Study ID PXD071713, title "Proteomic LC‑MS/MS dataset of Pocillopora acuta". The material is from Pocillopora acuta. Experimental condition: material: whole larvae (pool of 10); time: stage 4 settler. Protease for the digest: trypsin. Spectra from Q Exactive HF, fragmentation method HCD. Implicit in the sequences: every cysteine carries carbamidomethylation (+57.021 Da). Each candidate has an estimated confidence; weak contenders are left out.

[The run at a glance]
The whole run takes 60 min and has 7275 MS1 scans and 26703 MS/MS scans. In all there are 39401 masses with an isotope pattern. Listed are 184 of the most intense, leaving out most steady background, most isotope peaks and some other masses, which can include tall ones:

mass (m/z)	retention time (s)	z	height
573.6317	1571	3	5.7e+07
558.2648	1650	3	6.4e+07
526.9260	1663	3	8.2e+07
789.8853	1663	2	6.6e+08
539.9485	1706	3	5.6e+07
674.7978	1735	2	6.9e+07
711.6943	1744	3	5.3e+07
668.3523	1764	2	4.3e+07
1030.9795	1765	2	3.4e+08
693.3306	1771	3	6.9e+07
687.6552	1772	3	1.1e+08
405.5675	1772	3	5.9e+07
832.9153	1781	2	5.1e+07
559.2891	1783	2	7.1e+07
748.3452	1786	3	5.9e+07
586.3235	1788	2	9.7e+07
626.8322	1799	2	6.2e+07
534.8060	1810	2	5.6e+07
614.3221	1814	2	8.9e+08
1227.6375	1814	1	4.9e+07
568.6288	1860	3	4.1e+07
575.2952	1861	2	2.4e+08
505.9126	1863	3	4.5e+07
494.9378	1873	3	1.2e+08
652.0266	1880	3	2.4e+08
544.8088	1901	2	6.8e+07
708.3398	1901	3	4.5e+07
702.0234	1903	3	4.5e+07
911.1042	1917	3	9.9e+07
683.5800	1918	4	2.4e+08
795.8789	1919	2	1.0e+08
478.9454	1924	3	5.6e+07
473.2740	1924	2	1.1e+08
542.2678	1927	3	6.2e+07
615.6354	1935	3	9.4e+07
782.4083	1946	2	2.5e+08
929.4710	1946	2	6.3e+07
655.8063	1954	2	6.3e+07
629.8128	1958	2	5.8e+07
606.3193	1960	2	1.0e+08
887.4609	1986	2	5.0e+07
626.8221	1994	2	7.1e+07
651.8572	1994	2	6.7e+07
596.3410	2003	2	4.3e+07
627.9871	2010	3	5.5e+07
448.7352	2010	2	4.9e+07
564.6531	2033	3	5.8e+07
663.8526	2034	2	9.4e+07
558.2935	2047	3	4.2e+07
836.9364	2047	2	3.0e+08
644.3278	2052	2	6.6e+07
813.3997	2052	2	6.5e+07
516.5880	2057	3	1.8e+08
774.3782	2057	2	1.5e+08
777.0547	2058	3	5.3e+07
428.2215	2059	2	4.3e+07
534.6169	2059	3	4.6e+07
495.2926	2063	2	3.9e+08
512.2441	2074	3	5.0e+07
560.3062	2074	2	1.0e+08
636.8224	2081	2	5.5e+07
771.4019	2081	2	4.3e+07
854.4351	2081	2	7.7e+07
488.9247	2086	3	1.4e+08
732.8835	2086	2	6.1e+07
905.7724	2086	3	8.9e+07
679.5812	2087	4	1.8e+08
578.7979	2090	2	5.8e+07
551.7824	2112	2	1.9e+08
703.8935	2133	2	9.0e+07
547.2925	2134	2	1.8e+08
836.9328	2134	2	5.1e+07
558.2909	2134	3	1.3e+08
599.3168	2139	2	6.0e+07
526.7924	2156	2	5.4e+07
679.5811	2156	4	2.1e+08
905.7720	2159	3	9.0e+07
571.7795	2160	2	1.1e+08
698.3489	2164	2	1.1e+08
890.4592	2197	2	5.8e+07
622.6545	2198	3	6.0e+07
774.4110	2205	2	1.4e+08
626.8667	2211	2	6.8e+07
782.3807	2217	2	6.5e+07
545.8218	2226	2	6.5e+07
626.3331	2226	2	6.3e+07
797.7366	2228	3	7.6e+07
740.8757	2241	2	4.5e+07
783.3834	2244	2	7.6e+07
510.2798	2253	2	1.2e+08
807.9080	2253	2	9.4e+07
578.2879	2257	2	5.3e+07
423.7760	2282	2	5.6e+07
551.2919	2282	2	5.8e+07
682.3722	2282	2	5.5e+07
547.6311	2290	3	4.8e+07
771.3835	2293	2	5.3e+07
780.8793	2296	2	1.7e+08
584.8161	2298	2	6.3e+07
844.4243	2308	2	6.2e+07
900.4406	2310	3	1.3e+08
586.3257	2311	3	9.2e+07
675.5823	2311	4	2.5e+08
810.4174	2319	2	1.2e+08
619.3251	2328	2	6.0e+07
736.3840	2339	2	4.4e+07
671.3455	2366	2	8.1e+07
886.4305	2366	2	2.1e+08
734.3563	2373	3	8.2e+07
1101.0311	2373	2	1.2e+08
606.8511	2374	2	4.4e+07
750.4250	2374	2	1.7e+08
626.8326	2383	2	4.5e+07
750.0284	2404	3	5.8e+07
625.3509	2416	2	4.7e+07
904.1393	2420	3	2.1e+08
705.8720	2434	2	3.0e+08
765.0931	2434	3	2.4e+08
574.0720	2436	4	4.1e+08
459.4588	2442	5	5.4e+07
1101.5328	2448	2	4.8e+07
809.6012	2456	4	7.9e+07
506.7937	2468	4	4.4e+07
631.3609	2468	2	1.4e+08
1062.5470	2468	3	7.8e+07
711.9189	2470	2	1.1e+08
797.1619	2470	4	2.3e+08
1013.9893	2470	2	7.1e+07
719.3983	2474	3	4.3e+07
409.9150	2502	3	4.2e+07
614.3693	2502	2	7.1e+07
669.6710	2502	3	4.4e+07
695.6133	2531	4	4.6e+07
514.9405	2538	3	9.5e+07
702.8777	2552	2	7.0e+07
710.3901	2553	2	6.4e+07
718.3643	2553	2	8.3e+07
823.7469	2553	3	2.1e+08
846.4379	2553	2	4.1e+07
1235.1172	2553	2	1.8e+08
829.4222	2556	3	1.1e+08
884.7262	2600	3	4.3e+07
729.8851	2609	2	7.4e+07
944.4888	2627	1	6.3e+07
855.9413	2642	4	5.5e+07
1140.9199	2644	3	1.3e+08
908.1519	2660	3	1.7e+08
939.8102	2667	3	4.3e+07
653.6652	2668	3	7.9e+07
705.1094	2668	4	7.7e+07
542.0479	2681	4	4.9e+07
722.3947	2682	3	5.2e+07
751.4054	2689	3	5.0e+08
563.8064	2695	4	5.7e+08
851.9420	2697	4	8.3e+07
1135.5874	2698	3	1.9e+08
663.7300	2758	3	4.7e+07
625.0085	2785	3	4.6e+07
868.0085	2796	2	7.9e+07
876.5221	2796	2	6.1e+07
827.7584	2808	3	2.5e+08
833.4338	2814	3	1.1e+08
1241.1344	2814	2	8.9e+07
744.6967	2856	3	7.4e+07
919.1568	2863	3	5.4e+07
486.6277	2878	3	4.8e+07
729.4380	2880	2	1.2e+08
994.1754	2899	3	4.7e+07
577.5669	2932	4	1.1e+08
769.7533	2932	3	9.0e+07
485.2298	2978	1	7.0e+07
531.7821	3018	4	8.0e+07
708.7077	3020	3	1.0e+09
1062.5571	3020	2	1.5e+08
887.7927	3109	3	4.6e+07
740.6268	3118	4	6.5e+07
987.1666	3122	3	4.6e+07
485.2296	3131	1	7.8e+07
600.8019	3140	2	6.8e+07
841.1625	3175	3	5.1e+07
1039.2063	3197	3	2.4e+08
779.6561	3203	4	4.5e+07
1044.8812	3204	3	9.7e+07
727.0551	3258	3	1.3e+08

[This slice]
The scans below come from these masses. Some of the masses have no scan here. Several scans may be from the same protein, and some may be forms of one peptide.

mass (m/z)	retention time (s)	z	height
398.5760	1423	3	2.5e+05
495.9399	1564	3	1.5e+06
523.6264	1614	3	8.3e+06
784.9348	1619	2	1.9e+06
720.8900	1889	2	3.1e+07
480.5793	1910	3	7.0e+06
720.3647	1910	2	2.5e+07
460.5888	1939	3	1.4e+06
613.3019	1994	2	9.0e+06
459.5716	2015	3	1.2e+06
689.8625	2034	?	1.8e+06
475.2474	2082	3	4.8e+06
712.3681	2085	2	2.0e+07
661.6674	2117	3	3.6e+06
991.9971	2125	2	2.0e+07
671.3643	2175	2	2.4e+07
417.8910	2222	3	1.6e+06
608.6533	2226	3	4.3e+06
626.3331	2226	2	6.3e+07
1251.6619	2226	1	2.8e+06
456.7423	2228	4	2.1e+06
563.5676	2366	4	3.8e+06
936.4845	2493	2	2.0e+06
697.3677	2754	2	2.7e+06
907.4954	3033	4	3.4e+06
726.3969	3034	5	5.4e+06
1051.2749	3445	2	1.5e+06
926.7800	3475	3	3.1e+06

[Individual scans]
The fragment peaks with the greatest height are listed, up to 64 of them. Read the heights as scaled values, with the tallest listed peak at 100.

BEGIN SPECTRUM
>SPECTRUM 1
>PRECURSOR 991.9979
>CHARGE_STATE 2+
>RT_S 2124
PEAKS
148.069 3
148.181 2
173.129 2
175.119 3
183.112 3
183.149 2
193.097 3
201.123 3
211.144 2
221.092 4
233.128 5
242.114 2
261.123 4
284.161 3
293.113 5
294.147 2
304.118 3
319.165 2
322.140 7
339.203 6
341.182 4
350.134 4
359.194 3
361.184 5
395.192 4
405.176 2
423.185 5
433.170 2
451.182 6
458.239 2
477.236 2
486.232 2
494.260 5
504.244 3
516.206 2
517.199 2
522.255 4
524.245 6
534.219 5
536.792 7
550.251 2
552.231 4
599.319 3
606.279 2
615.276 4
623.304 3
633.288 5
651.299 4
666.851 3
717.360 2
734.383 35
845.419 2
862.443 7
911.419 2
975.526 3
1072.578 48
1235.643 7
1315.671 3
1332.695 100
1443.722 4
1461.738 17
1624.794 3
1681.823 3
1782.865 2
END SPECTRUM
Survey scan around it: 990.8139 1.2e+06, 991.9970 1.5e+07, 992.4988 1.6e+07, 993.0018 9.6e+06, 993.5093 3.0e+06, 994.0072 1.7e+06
Call: VTTGYEPYPLQPIYGER
Estimated confidence: confident, 99%
Peaks accounted for:
1332.70: y11
1072.58: y9
734.38: y6
1461.74: y12
862.44: y7
536.79: y9++
322.14: internal TGY
1235.64: y10
339.20: internal PLQ
524.25: y4
451.18: internal TGYE
494.26: a5
361.18: y3
233.13: internal PY-CO
423.19: internal TTGY
633.29: b6-H2O
293.11: internal YE
651.30: b6
350.13: internal GYE
261.12: internal PY
221.09: internal GY
522.26: b5
1443.72: y12-H2O
341.18: b4-H2O
504.24: b5-H2O
175.12: y1
1315.67: y11-NH3
1624.79: y13
284.16: b3-H2O
201.12: b2
623.30: a6
975.53: y8
1681.82: y14
599.32: internal PYPLQ
359.19: b4
193.10: internal GY-CO
183.11: b2-H2O
666.85: y11++
845.42: y7-NH3
717.36: y6-NH3
1782.87: y15
911.42: b8
211.14: internal PL
173.13: a2
183.15: internal PL-CO

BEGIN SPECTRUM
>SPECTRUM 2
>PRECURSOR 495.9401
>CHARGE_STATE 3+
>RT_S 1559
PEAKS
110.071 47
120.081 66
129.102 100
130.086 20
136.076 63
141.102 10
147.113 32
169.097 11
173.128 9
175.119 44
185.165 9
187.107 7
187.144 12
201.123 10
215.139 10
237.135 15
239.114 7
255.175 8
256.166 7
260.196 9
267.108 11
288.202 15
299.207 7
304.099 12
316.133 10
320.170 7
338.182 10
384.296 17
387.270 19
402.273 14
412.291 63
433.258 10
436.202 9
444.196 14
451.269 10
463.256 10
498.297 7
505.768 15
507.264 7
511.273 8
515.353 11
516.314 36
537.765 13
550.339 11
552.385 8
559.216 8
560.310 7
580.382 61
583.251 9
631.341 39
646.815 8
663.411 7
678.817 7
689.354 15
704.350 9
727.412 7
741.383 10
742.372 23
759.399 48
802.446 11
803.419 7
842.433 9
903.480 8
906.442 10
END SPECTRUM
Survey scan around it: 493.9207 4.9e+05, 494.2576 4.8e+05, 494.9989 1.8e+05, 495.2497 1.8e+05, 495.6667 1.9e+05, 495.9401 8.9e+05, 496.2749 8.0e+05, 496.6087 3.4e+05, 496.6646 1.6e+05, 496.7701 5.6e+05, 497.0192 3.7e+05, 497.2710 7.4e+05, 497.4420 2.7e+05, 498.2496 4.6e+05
Call: KGLIPAM[+15.9949]QDEVIR
Estimated confidence: confident, 99%
Peaks accounted for:
412.29: b4
580.38: b6
759.40: y6
175.12: y1
631.34: y5
516.31: y4
742.37: y6-NH3
387.27: y3
384.30: a4
505.77: y9-CH4SO++
288.20: y2
537.77: y9++
169.10: b2-NH3
906.44: y7
316.13: internal PAM[+15.9949]
141.10: b3-H2O++
741.38: y6-H2O
842.43: y7-CH4SO
552.39: a6
255.18: b5++
559.22: internal PAM[+15.9949]QD
299.21: b3
727.41: b7
498.30: y4-H2O

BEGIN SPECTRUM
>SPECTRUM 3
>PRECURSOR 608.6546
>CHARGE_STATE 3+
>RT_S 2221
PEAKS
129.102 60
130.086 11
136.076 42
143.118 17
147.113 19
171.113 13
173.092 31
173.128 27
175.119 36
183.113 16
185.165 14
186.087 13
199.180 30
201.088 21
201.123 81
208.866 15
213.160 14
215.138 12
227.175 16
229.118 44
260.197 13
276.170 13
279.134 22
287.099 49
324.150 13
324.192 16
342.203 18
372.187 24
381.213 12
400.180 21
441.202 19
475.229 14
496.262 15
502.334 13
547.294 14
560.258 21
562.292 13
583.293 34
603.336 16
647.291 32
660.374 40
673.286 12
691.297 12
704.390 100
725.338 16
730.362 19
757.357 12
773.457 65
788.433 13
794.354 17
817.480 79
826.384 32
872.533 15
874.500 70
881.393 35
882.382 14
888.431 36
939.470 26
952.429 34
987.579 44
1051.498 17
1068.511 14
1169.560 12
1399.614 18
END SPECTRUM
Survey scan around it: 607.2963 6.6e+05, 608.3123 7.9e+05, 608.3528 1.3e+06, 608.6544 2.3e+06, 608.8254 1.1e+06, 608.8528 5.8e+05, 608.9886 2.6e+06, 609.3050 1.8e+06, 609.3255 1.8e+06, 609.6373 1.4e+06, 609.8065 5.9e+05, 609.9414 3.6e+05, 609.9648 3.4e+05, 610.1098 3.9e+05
Call: VGFKDIIVASFSHM[+15.9949]TR
Estimated confidence: confident, 99%
Peaks accounted for:
773.46: b7
129.10: a2
660.37: b6
888.43: y8-CH4SO
175.12: y1
881.39: y7
952.43: y8
583.29: y5-CH4SO
647.29: y5
560.26: y4
730.36: y6-CH4SO
441.20: y7++
342.20: internal DII
1051.50: y9
794.35: y6
496.26: y4-CH4SO
872.53: b8
547.29: b5
324.15: y5++
276.17: y2
Likely co-fragmented peptide: ISLLDDTELTCDFKR, charge 3, m/z 609.30; its peaks: b2 201.12, y5 725.34, y6 826.38, y7 939.47, y8 1068.51, y9 1169.56, y11 1399.61

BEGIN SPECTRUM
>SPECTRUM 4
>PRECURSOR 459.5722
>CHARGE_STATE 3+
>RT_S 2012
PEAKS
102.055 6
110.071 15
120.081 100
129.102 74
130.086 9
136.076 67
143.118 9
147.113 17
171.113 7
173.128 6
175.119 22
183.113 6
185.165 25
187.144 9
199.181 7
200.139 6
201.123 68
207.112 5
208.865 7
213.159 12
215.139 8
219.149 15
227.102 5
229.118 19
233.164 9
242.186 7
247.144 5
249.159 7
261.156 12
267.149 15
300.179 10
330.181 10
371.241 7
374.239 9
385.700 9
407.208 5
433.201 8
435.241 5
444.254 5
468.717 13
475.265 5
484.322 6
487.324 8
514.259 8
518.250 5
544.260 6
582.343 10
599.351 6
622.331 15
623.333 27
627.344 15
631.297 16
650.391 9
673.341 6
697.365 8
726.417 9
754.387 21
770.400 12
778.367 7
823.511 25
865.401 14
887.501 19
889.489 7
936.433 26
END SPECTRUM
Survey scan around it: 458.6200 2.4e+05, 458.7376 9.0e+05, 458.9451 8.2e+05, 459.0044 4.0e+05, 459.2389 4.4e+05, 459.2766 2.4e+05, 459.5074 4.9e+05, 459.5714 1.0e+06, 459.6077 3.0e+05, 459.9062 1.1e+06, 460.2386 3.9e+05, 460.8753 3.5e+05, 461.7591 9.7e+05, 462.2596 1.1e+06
Call: DIIVASFSHMTR
Estimated confidence: confident, 99%
Peaks accounted for:
120.08: imm(F)
201.12: a2
936.43: y8
175.12: y1
229.12: b2
631.30: y5
622.33: y11-H2O++
110.07: imm(H)
865.40: y7
468.72: y8++
433.20: y7++
778.37: y6
599.35: b6
544.26: y4
407.21: y3
518.25: y9++

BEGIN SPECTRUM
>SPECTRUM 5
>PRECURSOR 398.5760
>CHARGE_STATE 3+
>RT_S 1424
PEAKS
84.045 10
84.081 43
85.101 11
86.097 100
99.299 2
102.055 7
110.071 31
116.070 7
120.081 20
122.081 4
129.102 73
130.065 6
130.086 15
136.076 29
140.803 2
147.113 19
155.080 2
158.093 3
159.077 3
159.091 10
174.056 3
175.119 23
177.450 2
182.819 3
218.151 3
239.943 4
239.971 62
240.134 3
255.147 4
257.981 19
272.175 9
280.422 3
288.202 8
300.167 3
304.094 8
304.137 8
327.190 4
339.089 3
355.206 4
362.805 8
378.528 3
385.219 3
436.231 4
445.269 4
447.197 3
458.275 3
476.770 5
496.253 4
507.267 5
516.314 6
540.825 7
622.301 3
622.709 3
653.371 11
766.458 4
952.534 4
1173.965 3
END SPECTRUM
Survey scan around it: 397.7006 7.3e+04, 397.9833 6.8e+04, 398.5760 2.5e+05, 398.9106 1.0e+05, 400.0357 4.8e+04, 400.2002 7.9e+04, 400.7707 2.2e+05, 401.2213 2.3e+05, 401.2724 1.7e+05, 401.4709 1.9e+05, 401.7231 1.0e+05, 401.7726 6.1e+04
Call: LKWIHANLAK
Estimated confidence: confident, 99%
Peaks accounted for:
86.10: imm(L/I)
129.10: y1-H2O
84.08: imm(K-NH3)
110.07: imm(H)
147.11: y1
130.09: y1-NH3
653.37: y6
159.09: imm(W)
540.83: y9++
516.31: y5
476.77: y8++
327.19: y6++
952.53: y8
436.23: internal IHAN
445.27: y4
766.46: y7
218.15: y2

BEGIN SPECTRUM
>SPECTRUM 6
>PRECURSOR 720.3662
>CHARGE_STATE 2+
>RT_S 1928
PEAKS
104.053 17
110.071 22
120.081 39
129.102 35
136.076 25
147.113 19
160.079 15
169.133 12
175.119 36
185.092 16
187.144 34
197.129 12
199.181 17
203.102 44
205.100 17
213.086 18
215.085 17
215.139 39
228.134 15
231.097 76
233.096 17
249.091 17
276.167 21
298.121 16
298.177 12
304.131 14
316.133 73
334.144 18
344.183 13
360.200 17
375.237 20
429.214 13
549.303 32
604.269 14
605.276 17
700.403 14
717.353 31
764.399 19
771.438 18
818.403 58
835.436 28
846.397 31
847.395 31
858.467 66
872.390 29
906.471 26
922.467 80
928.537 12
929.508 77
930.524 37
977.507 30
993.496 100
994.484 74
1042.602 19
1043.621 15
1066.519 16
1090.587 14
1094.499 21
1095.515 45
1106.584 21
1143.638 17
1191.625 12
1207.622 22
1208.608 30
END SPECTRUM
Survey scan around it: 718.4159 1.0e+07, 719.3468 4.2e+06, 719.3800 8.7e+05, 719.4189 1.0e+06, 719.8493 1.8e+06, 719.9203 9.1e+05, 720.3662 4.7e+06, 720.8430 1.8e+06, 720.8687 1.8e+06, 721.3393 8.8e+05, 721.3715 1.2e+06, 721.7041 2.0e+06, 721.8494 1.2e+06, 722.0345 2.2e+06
Call: MTTLASAEM[+15.9949]IVTR
Estimated confidence: confident, 99%
Peaks accounted for:
993.50: y9
922.47: y8
929.51: y9-CH4SO
316.13: b3-H2O
858.47: y8-CH4SO
818.40: y7-NH3
175.12: y1
835.44: y7
1207.62: y11
276.17: y2
1106.58: y10
375.24: y3
764.40: y6
334.14: b3
771.44: y7-CH4SO
205.10: a2
215.09: b2-H2O
104.05: imm(M)
1143.64: y11-CH4SO
233.10: b2
700.40: y6-CH4SO
429.21: b4-H2O

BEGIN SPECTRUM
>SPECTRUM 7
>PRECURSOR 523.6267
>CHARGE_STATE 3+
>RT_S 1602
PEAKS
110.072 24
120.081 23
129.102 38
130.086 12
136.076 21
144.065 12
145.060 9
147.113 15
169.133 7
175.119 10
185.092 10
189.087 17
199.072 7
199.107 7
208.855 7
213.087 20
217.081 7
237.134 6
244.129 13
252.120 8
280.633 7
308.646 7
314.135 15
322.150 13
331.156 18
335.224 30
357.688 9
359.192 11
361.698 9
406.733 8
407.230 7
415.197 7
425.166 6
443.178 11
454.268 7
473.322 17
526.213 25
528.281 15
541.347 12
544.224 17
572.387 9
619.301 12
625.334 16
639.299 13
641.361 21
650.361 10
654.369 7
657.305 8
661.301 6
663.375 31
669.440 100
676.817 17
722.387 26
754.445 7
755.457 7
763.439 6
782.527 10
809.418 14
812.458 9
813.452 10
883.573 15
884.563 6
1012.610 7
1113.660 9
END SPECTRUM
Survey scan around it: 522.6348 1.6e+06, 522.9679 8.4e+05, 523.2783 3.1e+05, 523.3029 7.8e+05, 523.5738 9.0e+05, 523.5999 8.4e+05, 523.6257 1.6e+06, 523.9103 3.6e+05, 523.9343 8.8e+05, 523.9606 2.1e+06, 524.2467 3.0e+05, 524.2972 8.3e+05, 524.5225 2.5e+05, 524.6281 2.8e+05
Call: SGVPDTETIPVGLRK
Estimated confidence: confident, 99%
Peaks accounted for:
669.44: y6
129.10: y1-H2O
663.38: y12++
335.22: y6++
544.22: internal PDTET
473.32: y4
147.11: y1
314.14: internal PDT
883.57: y8
244.13: b3
130.09: y1-NH3
443.18: internal PDTE
782.53: y7
145.06: b2
572.39: y5
1113.66: y10
657.31: internal PDTETI
1012.61: y9
654.37: y12-H2O++
Likely co-fragmented peptide: HVEHGTVSPPSFFK, charge 3, m/z 523.60; its peaks: b2 237.13, y4 528.28, y5 625.33, b6 661.30, y6 722.39, y7 809.42

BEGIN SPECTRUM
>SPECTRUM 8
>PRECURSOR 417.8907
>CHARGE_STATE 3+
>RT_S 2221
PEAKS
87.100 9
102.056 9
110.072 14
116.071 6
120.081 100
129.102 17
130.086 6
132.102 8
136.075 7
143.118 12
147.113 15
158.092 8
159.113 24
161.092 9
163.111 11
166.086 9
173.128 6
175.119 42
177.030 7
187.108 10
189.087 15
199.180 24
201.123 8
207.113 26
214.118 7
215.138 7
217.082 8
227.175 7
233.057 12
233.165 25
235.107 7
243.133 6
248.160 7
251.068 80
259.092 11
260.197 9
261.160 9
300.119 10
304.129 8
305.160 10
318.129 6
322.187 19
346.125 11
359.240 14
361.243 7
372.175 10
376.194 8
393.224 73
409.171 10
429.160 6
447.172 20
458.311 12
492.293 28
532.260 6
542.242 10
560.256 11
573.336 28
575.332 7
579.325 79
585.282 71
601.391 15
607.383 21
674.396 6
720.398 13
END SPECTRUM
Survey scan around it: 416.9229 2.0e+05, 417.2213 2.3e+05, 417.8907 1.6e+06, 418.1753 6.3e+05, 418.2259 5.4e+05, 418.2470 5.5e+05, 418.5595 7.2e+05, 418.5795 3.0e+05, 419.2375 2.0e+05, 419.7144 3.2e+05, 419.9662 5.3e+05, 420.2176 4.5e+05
Call: TSEELLSVAFR
Estimated confidence: confident, 99%
Peaks accounted for:
120.08: imm(F)
579.33: y5
393.22: y3
175.12: y1
492.29: y4
159.11: internal SV-CO
199.18: internal LL-CO
447.17: b4
322.19: y2
189.09: b2
259.09: internal EE
560.26: b5
346.13: internal SEE
372.18: internal EEL
305.16: y2-NH3
187.11: internal SV
542.24: b5-H2O
300.12: b3-H2O
102.06: imm(E)
161.09: a2
158.09: y1-NH3
217.08: internal SE
201.12: internal LS
376.19: y3-NH3
215.14: internal EL-CO
227.18: internal LL
318.13: b3
243.13: internal EL
173.13: internal LS-CO
429.16: b4-H2O
674.40: y6-H2O
532.26: a5

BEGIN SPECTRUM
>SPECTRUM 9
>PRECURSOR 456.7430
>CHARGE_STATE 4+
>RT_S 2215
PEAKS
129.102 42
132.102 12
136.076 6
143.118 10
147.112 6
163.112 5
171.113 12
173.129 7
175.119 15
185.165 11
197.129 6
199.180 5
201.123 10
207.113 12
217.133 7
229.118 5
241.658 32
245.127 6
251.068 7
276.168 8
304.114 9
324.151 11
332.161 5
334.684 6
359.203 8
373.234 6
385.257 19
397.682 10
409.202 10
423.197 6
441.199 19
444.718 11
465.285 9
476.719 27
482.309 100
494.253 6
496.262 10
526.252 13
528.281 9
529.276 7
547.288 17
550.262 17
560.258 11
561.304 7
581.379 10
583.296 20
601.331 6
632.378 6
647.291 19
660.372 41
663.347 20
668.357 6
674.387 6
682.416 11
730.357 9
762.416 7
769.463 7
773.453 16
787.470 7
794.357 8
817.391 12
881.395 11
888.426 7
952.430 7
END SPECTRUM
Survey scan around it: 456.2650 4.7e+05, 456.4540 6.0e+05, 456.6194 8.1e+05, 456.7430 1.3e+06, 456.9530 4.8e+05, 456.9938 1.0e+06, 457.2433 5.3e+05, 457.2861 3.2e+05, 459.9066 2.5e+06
Same neutral mass as scan 3, in a different charge state and at about the same time. Shared peaks include scan 3's y2, y4, y5, y5++, y6, y7, y7++ and y8.
Call: VGFKDIIVASFSHM[+15.9949]TR
Estimated confidence: confident, 99%
Peaks accounted for:
129.10: a2
660.37: b6
476.72: y8++
583.30: y5-CH4SO
647.29: y5
441.20: y7++
547.29: b5
773.45: b7
175.12: y1
526.25: y9++
817.39: y7-CH4SO
324.15: y5++
881.40: y7
444.72: y8-CH4SO++
560.26: y4
397.68: y6++
496.26: y4-CH4SO
409.20: y7-CH4SO++
730.36: y6-CH4SO
794.36: y6
276.17: y2
359.20: y3-CH4SO
888.43: y8-CH4SO
529.28: b5-H2O
952.43: y8
423.20: y3
494.25: y9-CH4SO++
632.38: a6
Likely co-fragmented peptide: IKPFSLTVPPLR, charge 3, m/z 456.62; its peaks: y3 385.26, y4 482.31, y5 581.38, b7 787.47

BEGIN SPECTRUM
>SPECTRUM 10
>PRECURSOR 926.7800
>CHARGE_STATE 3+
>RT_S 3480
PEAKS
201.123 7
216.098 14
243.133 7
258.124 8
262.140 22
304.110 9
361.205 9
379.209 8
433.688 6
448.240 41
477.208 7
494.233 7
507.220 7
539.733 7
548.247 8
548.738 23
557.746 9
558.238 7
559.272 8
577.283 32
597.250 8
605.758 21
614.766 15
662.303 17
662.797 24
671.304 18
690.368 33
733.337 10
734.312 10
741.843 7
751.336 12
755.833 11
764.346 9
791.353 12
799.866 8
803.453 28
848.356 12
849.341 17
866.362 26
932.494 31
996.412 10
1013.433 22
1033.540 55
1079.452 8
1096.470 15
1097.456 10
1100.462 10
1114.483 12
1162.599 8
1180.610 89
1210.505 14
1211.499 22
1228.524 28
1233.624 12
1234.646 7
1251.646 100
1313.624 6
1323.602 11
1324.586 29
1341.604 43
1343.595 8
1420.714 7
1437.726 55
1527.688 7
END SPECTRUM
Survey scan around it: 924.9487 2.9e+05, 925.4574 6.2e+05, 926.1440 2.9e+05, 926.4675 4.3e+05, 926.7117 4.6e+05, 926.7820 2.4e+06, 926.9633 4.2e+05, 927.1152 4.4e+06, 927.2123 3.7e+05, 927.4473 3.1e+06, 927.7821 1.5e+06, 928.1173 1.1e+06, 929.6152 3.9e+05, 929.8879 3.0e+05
Call: QLHDAGEDFTNLWAFTELLESVDK
Estimated confidence: confident, 99%
Peaks accounted for:
1251.65: y11
1180.61: y10
1437.73: y12
1033.54: y9
1341.60: b12
448.24: y4
690.37: y6
577.28: y5
932.49: y8
1324.59: b12-NH3
1228.52: b11
803.45: y7
866.36: b8
662.80: b12-NH3++
548.74: b10-H2O++
1013.43: b9
1211.50: b11-NH3
262.14: y2
605.76: b11-H2O++
671.30: b12++
849.34: b8-NH3
662.30: b12-H2O++
614.77: b11++
1096.47: b10-H2O
216.10: internal TN
1210.51: b11-H2O
751.34: b7
1114.48: b10
848.36: b8-H2O
791.35: b14-NH3++
1323.60: b12-H2O
755.83: b13-NH3++
734.31: b7-NH3
996.41: b9-NH3
1097.46: b10-NH3
557.75: b10++
764.35: b13++
361.21: y3
1162.60: y10-H2O
559.27: y5-H2O
258.12: internal WA
799.87: b14++
548.25: b5-NH3
379.21: b3
494.23: b4
1527.69: b13
243.13: internal EL
507.22: b9++
477.21: b4-NH3
433.69: b8++

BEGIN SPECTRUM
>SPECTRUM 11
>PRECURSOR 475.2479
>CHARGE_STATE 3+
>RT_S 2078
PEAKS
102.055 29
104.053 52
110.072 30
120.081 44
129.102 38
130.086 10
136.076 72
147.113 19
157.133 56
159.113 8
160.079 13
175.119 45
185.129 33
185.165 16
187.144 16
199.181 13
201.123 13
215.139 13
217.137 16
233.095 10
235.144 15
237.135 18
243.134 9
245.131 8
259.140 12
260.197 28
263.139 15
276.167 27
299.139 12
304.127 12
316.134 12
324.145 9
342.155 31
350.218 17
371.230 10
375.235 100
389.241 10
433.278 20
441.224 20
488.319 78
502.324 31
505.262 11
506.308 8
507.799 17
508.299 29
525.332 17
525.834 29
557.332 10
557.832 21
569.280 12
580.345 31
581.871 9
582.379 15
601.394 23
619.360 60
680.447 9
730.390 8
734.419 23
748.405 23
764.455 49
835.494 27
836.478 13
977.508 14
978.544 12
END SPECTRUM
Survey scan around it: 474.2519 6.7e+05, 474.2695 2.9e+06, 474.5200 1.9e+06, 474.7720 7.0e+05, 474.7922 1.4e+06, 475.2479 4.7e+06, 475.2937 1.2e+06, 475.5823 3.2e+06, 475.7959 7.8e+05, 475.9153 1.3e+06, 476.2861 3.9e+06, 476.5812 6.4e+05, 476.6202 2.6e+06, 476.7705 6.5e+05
Against scan 6, this peptide measures about 16.00 Da lighter. The peaks in common include that scan's b2, y1, y2 and y3. Moved by the same mass: scan 6's y6 to 748.41, y9 to 977.51.
Call: MTTLASAEMIVTR
Estimated confidence: confident, 99%
Peaks accounted for:
375.24: y3
488.32: y4
619.36: y5
104.05: imm(M)
175.12: y1
102.06: imm(E)
276.17: y2
748.41: y6
977.51: y9
259.14: y2-NH3
316.13: b3-H2O
233.10: b2
730.39: y6-H2O

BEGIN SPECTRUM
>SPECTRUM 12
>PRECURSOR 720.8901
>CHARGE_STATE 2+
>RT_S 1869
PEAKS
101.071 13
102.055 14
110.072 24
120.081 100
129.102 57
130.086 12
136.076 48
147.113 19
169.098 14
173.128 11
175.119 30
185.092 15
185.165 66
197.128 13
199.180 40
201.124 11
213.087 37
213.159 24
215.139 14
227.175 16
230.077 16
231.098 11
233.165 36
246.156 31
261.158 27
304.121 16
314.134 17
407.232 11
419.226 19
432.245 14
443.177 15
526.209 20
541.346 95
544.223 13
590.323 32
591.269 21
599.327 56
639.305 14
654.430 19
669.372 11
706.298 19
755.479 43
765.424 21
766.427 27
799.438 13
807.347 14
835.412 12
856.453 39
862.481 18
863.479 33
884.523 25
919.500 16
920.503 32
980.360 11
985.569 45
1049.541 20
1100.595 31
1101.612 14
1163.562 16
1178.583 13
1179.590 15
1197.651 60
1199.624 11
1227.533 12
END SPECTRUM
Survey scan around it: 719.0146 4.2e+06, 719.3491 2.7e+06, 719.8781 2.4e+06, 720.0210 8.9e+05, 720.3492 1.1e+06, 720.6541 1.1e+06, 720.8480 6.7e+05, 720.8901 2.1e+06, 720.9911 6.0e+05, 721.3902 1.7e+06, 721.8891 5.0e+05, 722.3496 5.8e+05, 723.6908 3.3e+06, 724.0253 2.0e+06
Compared with scan 7, this peptide measures about 128.09 Da lighter. Shifted by that mass: scan 7's y6 to 541.35 (y5 here), y7 to 654.43 (y6 here), y8 to 755.48 (y7 here), y9 to 884.52 (y8 here), y10 to 985.57 (y9 here).
Call: SGVPDTETIPVGLR
Estimated confidence: confident, 99%
Peaks accounted for:
541.35: y5
1197.65: y11
599.33: y11++
985.57: y9
755.48: y7
590.32: y11-H2O++
1100.60: y10
175.12: y1
884.52: y8
654.43: y6
314.13: internal PDT
443.18: internal PDTE
102.06: imm(E)
544.22: internal PDTET

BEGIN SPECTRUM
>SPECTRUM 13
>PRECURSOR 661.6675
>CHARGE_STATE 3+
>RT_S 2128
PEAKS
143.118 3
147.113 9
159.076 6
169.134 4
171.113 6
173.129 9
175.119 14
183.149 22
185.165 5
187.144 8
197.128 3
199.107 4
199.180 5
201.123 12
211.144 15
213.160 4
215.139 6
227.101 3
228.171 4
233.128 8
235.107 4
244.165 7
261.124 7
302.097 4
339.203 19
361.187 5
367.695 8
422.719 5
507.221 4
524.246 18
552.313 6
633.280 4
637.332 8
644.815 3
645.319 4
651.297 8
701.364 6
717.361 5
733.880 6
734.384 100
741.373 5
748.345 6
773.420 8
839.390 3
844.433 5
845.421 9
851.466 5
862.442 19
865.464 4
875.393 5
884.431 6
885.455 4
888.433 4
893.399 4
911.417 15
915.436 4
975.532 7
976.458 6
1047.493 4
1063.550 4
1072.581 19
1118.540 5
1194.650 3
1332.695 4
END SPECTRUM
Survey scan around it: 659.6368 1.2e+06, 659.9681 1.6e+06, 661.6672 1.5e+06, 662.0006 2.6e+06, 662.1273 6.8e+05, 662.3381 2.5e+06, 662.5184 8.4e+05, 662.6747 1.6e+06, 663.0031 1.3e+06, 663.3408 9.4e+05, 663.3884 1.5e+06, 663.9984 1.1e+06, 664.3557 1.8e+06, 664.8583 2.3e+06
Same neutral mass as scan 1, at another charge and at about the same time. Shared peaks include that scan's y1, y3, y4, y6, y7, y8, y9 and y11.
Call: VTTGYEPYPLQPIYGER
Estimated confidence: confident, 99%
Peaks accounted for:
734.38: y6
183.15: internal PL-CO
339.20: internal PLQ
1072.58: y9
862.44: y7
524.25: y4
211.14: internal PL
911.42: b8
175.12: y1
201.12: b2
173.13: a2
845.42: y7-NH3
233.13: internal PY-CO
637.33: y5
367.70: y6++
651.30: b6
261.12: internal PY
975.53: y8
159.08: internal TG
748.35: b7
422.72: y7-H2O++
844.43: y7-H2O
361.19: y3
717.36: y6-NH3
1332.70: y11
893.40: b8-H2O
507.22: y4-NH3
199.11: internal EP-CO
227.10: internal EP

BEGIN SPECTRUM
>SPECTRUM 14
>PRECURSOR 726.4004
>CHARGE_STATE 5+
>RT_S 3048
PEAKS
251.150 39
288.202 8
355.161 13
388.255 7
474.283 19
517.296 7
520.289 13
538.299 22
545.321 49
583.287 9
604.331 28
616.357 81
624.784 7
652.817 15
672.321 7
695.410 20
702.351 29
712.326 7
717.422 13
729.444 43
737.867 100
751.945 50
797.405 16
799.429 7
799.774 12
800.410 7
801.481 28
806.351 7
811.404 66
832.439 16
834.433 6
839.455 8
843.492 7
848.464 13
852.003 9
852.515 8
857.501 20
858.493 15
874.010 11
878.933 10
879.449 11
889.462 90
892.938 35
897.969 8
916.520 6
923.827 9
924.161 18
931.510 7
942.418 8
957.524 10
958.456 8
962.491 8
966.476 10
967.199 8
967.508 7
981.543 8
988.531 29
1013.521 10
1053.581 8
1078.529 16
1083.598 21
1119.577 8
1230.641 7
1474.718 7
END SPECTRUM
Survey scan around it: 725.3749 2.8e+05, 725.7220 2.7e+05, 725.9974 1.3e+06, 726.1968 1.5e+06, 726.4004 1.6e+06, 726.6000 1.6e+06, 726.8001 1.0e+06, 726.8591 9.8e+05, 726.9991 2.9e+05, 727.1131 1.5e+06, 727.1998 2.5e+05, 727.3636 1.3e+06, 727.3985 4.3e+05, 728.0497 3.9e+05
Call: HLSSLPLAIRPFGIVTEESGKYFPEQLAAWIR as its M+2 isotope
Estimated confidence: fairly confident, 90%
Peaks accounted for:
889.46: y15-NH3++
616.36: y5
751.95: b14++
545.32: y4
729.44: y6
251.15: b2
801.48: b15++
538.30: b5
1083.60: y9
695.41: b13++
857.50: y7
474.28: y3
924.16: b25+++ iso1
848.46: b23+++
355.16: internal PEQ
520.29: b5-H2O
852.00: b16++
923.83: b25+++
288.20: y2
897.97: y15++
962.49: y16++
843.49: b16-NH3++
799.43: b22+++
916.52: b17++

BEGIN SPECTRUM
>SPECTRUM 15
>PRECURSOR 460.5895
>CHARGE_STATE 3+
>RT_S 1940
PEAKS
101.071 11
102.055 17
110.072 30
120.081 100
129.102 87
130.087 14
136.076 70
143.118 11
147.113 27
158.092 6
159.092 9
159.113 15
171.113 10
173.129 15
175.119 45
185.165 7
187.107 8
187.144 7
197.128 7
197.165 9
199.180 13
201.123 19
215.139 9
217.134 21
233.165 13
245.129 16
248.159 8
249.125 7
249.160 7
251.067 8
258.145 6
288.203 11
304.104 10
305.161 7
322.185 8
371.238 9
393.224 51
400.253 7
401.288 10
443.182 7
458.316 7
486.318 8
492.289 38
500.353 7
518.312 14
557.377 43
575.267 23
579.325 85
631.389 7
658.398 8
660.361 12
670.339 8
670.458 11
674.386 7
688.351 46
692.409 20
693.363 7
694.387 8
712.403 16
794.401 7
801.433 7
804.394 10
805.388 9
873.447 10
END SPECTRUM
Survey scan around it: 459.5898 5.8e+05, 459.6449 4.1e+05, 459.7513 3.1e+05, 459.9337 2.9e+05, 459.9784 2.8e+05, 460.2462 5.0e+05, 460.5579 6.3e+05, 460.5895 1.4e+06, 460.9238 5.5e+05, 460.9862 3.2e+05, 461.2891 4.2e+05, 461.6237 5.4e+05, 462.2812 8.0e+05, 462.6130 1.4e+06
Against scan 8, the neutral mass is about 128.10 Da heavier. The peaks in common include scan 8's y1, y2, y3, y4 and y5. Shifted by that mass: scan 8's b4 to 575.27 (b5 here), b5 to 688.35 (b6 here).
Call: KTSEELLSVAFR
Estimated confidence: confident, 99%
Peaks accounted for:
120.08: imm(F)
579.33: y5
393.22: y3
688.35: b6
175.12: y1
492.29: y4
575.27: b5
692.41: y6
102.06: imm(E)
322.19: y2
670.34: b6-H2O
801.43: b7
305.16: y2-NH3
258.15: internal SVA
158.09: y1-NH3

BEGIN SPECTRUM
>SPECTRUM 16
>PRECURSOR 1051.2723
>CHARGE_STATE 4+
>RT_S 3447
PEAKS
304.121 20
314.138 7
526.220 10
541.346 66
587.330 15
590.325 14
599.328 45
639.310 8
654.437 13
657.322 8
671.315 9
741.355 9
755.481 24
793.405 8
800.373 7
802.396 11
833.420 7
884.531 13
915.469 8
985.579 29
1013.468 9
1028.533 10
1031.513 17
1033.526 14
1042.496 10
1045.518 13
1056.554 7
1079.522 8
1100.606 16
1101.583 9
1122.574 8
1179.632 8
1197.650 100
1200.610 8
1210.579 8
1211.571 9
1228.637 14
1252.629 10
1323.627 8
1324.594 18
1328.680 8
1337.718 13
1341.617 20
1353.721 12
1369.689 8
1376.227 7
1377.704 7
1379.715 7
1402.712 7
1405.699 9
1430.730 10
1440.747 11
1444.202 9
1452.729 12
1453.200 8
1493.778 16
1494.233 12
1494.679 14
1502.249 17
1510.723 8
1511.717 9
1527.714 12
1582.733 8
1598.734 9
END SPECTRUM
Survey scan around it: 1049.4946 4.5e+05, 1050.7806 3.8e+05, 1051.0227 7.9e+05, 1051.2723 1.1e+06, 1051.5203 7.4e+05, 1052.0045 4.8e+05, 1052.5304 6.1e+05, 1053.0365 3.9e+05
Call: QLHDAGEDFTNLWAFTELLESVDKSGVPDTETIPVGLR as its M+2 isotope
Estimated confidence: fairly confident, 90%
Peaks accounted for:
1197.65: y11
541.35: y5
599.33: y11++
985.58: y9
755.48: y7
1341.62: b12
1324.59: b12-NH3
1502.25: b27++
1100.61: y10
590.33: y11-H2O++
884.53: y8
654.44: y6
1353.72: y13
1527.71: b13
1440.75: y14
1598.73: b14
1444.20: b26-NH3++
671.32: b12++
1328.68: y25-NH3++
1179.63: y11-H2O
1323.63: b12-H2O
314.14: internal PDT
1056.55: y20++

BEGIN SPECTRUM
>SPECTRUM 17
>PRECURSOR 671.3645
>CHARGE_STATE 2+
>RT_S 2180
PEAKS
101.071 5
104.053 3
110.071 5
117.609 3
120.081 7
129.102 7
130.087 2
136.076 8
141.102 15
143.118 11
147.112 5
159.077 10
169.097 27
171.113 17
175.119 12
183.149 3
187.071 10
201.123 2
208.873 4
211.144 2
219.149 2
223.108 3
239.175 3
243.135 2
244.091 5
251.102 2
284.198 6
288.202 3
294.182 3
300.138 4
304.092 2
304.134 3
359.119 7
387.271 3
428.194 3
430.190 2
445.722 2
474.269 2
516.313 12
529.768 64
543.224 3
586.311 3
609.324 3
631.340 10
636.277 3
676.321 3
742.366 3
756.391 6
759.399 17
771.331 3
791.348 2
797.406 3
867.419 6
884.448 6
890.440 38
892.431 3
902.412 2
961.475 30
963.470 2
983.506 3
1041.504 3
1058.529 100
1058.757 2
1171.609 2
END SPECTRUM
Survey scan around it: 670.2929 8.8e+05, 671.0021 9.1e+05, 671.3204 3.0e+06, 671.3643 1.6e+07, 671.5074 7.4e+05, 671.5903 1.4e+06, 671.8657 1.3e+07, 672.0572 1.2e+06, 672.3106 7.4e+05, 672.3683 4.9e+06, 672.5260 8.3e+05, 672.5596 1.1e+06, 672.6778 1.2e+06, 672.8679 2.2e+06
Against scan 2, this peptide measures about 144.08 Da lighter. The peaks in common include that scan's y1, y2, y3, y4, y5 and y6.
Call: GLIPAMQDEVIR
Estimated confidence: confident, 99%
Peaks accounted for:
1058.53: y9
529.77: y9++
890.44: y7
961.48: y8
169.10: internal PA
759.40: y6
171.11: b2
141.10: internal PA-CO
175.12: y1
516.31: y4
143.12: a2
631.34: y5
284.20: b3
101.07: imm(Q)
300.14: internal PAM
1041.50: y9-NH3
543.22: internal PAMQD
183.15: internal IP-CO
387.27: y3
104.05: imm(M)
288.20: y2
586.31: y10++
742.37: y6-NH3
428.19: internal PAMQ
445.72: y7++
211.14: internal IP
1171.61: y10
Likely co-fragmented peptide: DAGDVQFTDVFK, charge 2, m/z 671.32; its peaks: y1 147.11, b2 187.07, b3 244.09, y2 294.18, b4 359.12, y5 609.32, y6 756.39, y7 884.45

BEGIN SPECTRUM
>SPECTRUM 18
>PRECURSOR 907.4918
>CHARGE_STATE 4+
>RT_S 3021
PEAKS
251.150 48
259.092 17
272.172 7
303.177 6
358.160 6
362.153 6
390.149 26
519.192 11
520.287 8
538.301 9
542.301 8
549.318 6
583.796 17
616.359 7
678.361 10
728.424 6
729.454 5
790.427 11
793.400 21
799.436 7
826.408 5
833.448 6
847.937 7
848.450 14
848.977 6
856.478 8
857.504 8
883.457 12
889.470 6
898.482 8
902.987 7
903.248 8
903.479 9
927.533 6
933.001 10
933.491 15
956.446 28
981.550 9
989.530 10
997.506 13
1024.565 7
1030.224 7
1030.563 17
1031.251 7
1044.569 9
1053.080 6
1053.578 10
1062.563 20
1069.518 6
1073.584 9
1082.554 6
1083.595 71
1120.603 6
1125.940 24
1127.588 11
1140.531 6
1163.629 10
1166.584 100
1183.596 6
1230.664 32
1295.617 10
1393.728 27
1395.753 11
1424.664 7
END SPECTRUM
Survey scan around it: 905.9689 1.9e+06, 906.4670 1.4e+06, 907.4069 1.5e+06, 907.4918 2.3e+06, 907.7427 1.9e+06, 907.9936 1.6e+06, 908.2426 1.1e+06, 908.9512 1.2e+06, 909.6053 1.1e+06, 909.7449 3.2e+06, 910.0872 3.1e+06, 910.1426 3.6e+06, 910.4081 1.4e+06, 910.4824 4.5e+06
Call: HLSSLPLAIRPFGIVTEESGKYFPEQLAAWIR as its M+1 isotope
Estimated confidence: fairly confident, 90%
Peaks accounted for:
1083.60: y9
251.15: b2
1230.66: y10
1393.73: y11
1125.94: y30+++
1030.56: y27+++ iso1
848.45: b23+++
1395.75: y24-NH3++
1163.63: y31+++
1053.58: b20++ iso1
1044.57: b20-NH3++
538.30: b5
542.30: y9++
520.29: b5-H2O
857.50: y7
1024.57: b19++
902.99: precursor-NH3++++
1030.22: y27+++
616.36: y5
799.44: b22+++
833.45: y14++
1053.08: b20++
729.45: y6

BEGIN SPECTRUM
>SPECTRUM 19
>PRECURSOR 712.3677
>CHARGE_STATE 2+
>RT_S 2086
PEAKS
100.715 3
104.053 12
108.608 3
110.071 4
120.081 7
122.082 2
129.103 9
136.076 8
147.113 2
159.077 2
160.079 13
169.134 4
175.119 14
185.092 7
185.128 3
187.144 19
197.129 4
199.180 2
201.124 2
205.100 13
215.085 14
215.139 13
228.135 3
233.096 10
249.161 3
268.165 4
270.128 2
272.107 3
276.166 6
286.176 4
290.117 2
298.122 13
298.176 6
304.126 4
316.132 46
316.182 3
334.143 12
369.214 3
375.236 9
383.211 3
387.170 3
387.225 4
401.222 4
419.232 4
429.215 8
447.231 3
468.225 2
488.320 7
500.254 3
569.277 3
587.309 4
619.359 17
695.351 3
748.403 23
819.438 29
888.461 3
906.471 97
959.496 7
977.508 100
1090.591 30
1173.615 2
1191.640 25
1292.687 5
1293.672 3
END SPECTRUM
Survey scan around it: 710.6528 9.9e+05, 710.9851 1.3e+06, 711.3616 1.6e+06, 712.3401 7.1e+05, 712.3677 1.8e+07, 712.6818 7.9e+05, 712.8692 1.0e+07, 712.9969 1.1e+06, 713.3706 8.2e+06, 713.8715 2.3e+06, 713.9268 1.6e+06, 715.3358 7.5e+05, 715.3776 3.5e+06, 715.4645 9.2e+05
Same neutral mass as scan 11, in a different charge state and at about the same time. Recurring here: that scan's b2, y1, y2, y3, y4, y5, y6 and y9.
Call: MTTLASAEMIVTR
Estimated confidence: confident, 99%
Peaks accounted for:
977.51: y9
906.47: y8
316.13: b3-H2O
1090.59: y10
819.44: y7
1191.64: y11
748.40: y6
187.14: internal TL-CO
619.36: y5
215.09: b2-H2O
175.12: y1
205.10: a2
215.14: internal TL
104.05: imm(M)
334.14: b3
233.10: b2
375.24: y3
429.22: b4-H2O
488.32: y4
959.50: y9-H2O
276.17: y2
1292.69: y12
419.23: a4
197.13: internal TL-H2O
268.17: internal TLA-H2O
387.23: internal TTLA
286.18: internal TLA
401.22: y7-H2O++
500.25: b5-H2O
888.46: y8-H2O
185.13: internal LA
447.23: b4
201.12: internal VT
159.08: internal AS

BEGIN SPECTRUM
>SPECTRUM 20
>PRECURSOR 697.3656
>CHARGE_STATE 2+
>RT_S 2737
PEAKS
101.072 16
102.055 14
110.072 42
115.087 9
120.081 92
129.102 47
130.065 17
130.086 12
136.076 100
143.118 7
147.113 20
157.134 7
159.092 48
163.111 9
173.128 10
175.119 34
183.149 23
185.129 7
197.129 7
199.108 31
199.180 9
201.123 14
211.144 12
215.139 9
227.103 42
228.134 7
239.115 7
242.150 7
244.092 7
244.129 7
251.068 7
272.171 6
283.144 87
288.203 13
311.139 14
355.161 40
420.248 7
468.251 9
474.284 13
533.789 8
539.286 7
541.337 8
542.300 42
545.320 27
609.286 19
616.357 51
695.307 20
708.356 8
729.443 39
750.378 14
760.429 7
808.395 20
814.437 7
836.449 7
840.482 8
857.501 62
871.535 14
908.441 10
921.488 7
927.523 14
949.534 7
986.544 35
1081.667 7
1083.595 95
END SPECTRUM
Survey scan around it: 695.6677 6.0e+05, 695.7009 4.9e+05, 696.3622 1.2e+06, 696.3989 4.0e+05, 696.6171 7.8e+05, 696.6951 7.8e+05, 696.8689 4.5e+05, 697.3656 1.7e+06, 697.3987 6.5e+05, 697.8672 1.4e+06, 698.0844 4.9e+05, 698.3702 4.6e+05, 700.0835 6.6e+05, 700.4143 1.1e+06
Call: YFPEQLAAWIR
Estimated confidence: confident, 99%
Peaks accounted for:
136.08: imm(Y)
1083.60: y9
120.08: imm(F)
283.14: a2
857.50: y7
616.36: y5
159.09: imm(W)
542.30: y9++
227.10: internal PE
355.16: internal PEQ
729.44: y6
986.54: y8
175.12: y1
199.11: internal PE-CO
545.32: y4
101.07: imm(Q)
102.06: imm(E)
311.14: b2
288.20: y2
474.28: y3
533.79: y9-NH3++
539.29: internal PEQLA
157.13: internal LA-CO
242.15: internal QL
185.13: internal LA

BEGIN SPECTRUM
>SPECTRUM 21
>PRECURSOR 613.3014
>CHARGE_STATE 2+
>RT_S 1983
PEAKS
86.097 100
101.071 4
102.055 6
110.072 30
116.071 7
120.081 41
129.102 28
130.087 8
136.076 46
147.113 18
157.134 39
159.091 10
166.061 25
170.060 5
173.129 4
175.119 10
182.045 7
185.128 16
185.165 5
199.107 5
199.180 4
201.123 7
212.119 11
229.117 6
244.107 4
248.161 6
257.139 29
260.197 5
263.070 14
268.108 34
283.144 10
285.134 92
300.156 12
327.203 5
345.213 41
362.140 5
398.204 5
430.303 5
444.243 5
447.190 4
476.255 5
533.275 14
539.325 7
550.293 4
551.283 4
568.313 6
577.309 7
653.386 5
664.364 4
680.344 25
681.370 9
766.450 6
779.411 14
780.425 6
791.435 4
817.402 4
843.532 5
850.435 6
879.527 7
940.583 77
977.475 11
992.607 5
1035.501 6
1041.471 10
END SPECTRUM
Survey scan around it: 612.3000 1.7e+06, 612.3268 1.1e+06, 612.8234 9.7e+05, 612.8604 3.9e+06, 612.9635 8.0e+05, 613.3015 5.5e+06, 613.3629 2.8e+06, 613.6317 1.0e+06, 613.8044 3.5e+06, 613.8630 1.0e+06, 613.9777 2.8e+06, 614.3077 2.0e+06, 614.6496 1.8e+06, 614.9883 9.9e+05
Call: ALDM[+15.9949]VFGMPTK
Estimated confidence: confident, 99%
Peaks accounted for:
86.10: imm(L/I)
120.08: imm(F)
345.21: y3
157.13: a2
129.10: y1-H2O
680.34: y6
147.11: y1
185.13: b2
779.41: y7
533.28: y5
300.16: b3
977.48: y9-CH4SO
1041.47: y9
130.09: y1-NH3
248.16: y2
476.26: y4
327.20: y3-H2O
362.14: internal DM[+15.9949]V
447.19: b4

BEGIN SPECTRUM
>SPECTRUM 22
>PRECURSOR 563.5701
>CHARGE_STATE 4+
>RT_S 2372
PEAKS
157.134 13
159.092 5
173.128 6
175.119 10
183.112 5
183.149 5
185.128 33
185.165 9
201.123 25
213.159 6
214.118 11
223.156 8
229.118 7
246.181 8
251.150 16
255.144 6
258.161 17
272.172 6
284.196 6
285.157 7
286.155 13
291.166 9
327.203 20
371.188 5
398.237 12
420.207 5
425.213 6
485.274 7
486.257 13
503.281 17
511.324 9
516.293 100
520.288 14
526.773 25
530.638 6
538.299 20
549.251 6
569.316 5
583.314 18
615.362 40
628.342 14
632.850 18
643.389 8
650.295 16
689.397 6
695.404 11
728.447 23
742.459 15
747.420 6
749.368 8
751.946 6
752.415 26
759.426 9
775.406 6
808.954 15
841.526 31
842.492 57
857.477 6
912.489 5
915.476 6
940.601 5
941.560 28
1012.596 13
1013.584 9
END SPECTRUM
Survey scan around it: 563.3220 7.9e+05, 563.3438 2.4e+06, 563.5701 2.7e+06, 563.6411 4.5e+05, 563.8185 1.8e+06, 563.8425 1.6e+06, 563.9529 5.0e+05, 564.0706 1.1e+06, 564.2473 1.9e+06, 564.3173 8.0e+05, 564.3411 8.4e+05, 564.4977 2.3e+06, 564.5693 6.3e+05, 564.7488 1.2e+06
Call: HLSSLPLAIRPFGIVTEESGK
Estimated confidence: fairly confident, 90%
Peaks accounted for:
752.42: y14++
538.30: b5
650.30: y6
251.15: b2
808.95: y15++
520.29: b5-H2O
695.40: b13++
291.17: y3
749.37: y7
223.16: a2
751.95: b14++
425.21: b4
857.48: y16++
549.25: y5
420.21: y4

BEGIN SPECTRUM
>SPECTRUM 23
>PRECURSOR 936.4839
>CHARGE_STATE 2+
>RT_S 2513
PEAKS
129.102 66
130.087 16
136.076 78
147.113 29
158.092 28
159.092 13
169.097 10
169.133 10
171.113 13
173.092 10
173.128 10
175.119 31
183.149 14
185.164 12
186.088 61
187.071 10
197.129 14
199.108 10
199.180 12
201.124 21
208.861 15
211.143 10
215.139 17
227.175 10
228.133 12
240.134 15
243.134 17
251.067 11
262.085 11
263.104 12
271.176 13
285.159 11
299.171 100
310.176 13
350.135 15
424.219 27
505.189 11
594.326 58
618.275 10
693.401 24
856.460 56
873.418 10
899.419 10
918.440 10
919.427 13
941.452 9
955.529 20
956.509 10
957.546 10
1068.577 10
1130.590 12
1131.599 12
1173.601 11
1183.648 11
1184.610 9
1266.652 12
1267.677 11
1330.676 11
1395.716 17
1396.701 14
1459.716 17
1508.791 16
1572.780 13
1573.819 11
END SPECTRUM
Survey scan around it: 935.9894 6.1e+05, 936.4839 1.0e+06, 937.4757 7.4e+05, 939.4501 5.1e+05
Call: NAIIEM[+15.9949]DLVYVGINYK as its M+1 isotope
Estimated confidence: confident, 99%
Peaks accounted for:
299.17: b3
136.08: imm(Y)
129.10: y1-H2O
186.09: b2
594.33: y5
856.46: y7
147.11: y1
158.09: a2
424.22: y3
693.40: y6
955.53: y8
1395.72: y12-CH4SO
243.13: internal IE
215.14: internal IE-CO
1459.72: y12
130.09: y1-NH3
310.18: y2
271.18: a3
1572.78: y13
171.11: internal GI
199.18: internal II-CO
228.13: internal IN
285.16: internal GIN
1330.68: y11
1183.65: y10
899.42: b8-NH3
227.18: internal II

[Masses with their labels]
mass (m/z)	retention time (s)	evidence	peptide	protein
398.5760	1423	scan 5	LKWIHANLAK	EF-hand domain-containing protein (A0A3M6TE70)
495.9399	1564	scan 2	KGLIPAM[+15.9949]QDEVIR	a variant or close relative of EF-hand domain-containing protein (A0A3M6TE70)
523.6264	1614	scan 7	SGVPDTETIPVGLRK	EF-hand domain-containing protein (A0A3M6TE70)
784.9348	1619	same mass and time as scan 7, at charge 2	SGVPDTETIPVGLRK	EF-hand domain-containing protein (A0A3M6TE70)
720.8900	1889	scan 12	SGVPDTETIPVGLR	EF-hand domain-containing protein (A0A3M6TE70)
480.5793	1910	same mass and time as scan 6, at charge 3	MTTLASAEM[+15.9949]IVTR	EF-hand domain-containing protein (A0A3M6TE70)
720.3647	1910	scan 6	MTTLASAEM[+15.9949]IVTR	EF-hand domain-containing protein (A0A3M6TE70)
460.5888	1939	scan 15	KTSEELLSVAFR	a variant or close relative of EF-hand domain-containing protein (A0A3M6TE70)
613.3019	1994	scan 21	ALDM[+15.9949]VFGMPTK	EF-hand domain-containing protein (A0A3M6TE70)
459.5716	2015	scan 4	DIIVASFSHMTR	EF-hand domain-containing protein (A0A3M6TE70)
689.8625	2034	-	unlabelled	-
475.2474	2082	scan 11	MTTLASAEMIVTR	EF-hand domain-containing protein (A0A3M6TE70)
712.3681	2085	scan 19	MTTLASAEMIVTR	EF-hand domain-containing protein (A0A3M6TE70)
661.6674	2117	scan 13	VTTGYEPYPLQPIYGER	EF-hand domain-containing protein (A0A3M6TE70)
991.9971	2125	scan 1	VTTGYEPYPLQPIYGER	EF-hand domain-containing protein (A0A3M6TE70)
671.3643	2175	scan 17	GLIPAMQDEVIR	a variant or close relative of EF-hand domain-containing protein (A0A3M6TE70)
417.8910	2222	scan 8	TSEELLSVAFR	a variant or close relative of EF-hand domain-containing protein (A0A3M6TE70)
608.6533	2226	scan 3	VGFKDIIVASFSHM[+15.9949]TR	EF-hand domain-containing protein (A0A3M6TE70)
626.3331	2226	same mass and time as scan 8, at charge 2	TSEELLSVAFR	a variant or close relative of EF-hand domain-containing protein (A0A3M6TE70)
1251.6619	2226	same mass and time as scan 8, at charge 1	TSEELLSVAFR	a variant or close relative of EF-hand domain-containing protein (A0A3M6TE70)
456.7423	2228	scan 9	VGFKDIIVASFSHM[+15.9949]TR	EF-hand domain-containing protein (A0A3M6TE70)
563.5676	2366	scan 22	HLSSLPLAIRPFGIVTEESGK	EF-hand domain-containing protein (A0A3M6TE70)
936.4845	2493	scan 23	NAIIEM[+15.9949]DLVYVGINYK as its M+1 isotope	EF-hand domain-containing protein (A0A3M6TE70)
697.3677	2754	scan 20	YFPEQLAAWIR	EF-hand domain-containing protein (A0A3M6TE70)
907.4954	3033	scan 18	HLSSLPLAIRPFGIVTEESGKYFPEQLAAWIR as its M+1 isotope	EF-hand domain-containing protein (A0A3M6TE70)
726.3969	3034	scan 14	HLSSLPLAIRPFGIVTEESGKYFPEQLAAWIR as its M+2 isotope	EF-hand domain-containing protein (A0A3M6TE70)
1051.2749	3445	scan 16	QLHDAGEDFTNLWAFTELLESVDKSGVPDTETIPVGLR as its M+2 isotope	EF-hand domain-containing protein (A0A3M6TE70)
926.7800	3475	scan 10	QLHDAGEDFTNLWAFTELLESVDK	EF-hand domain-containing protein (A0A3M6TE70)

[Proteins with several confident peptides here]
- Scans 1, 2, 3, 4, 5, 6, 7, 8, 9, 10, 11, 12, 13, 14, 15, 16, 17, 18, 19, 20, 21, 22 and 23: 18 peptides of EF-hand domain-containing protein (pdam_00003990, A0A3M6TE70, Pocillopora damicornis) or of its close relatives.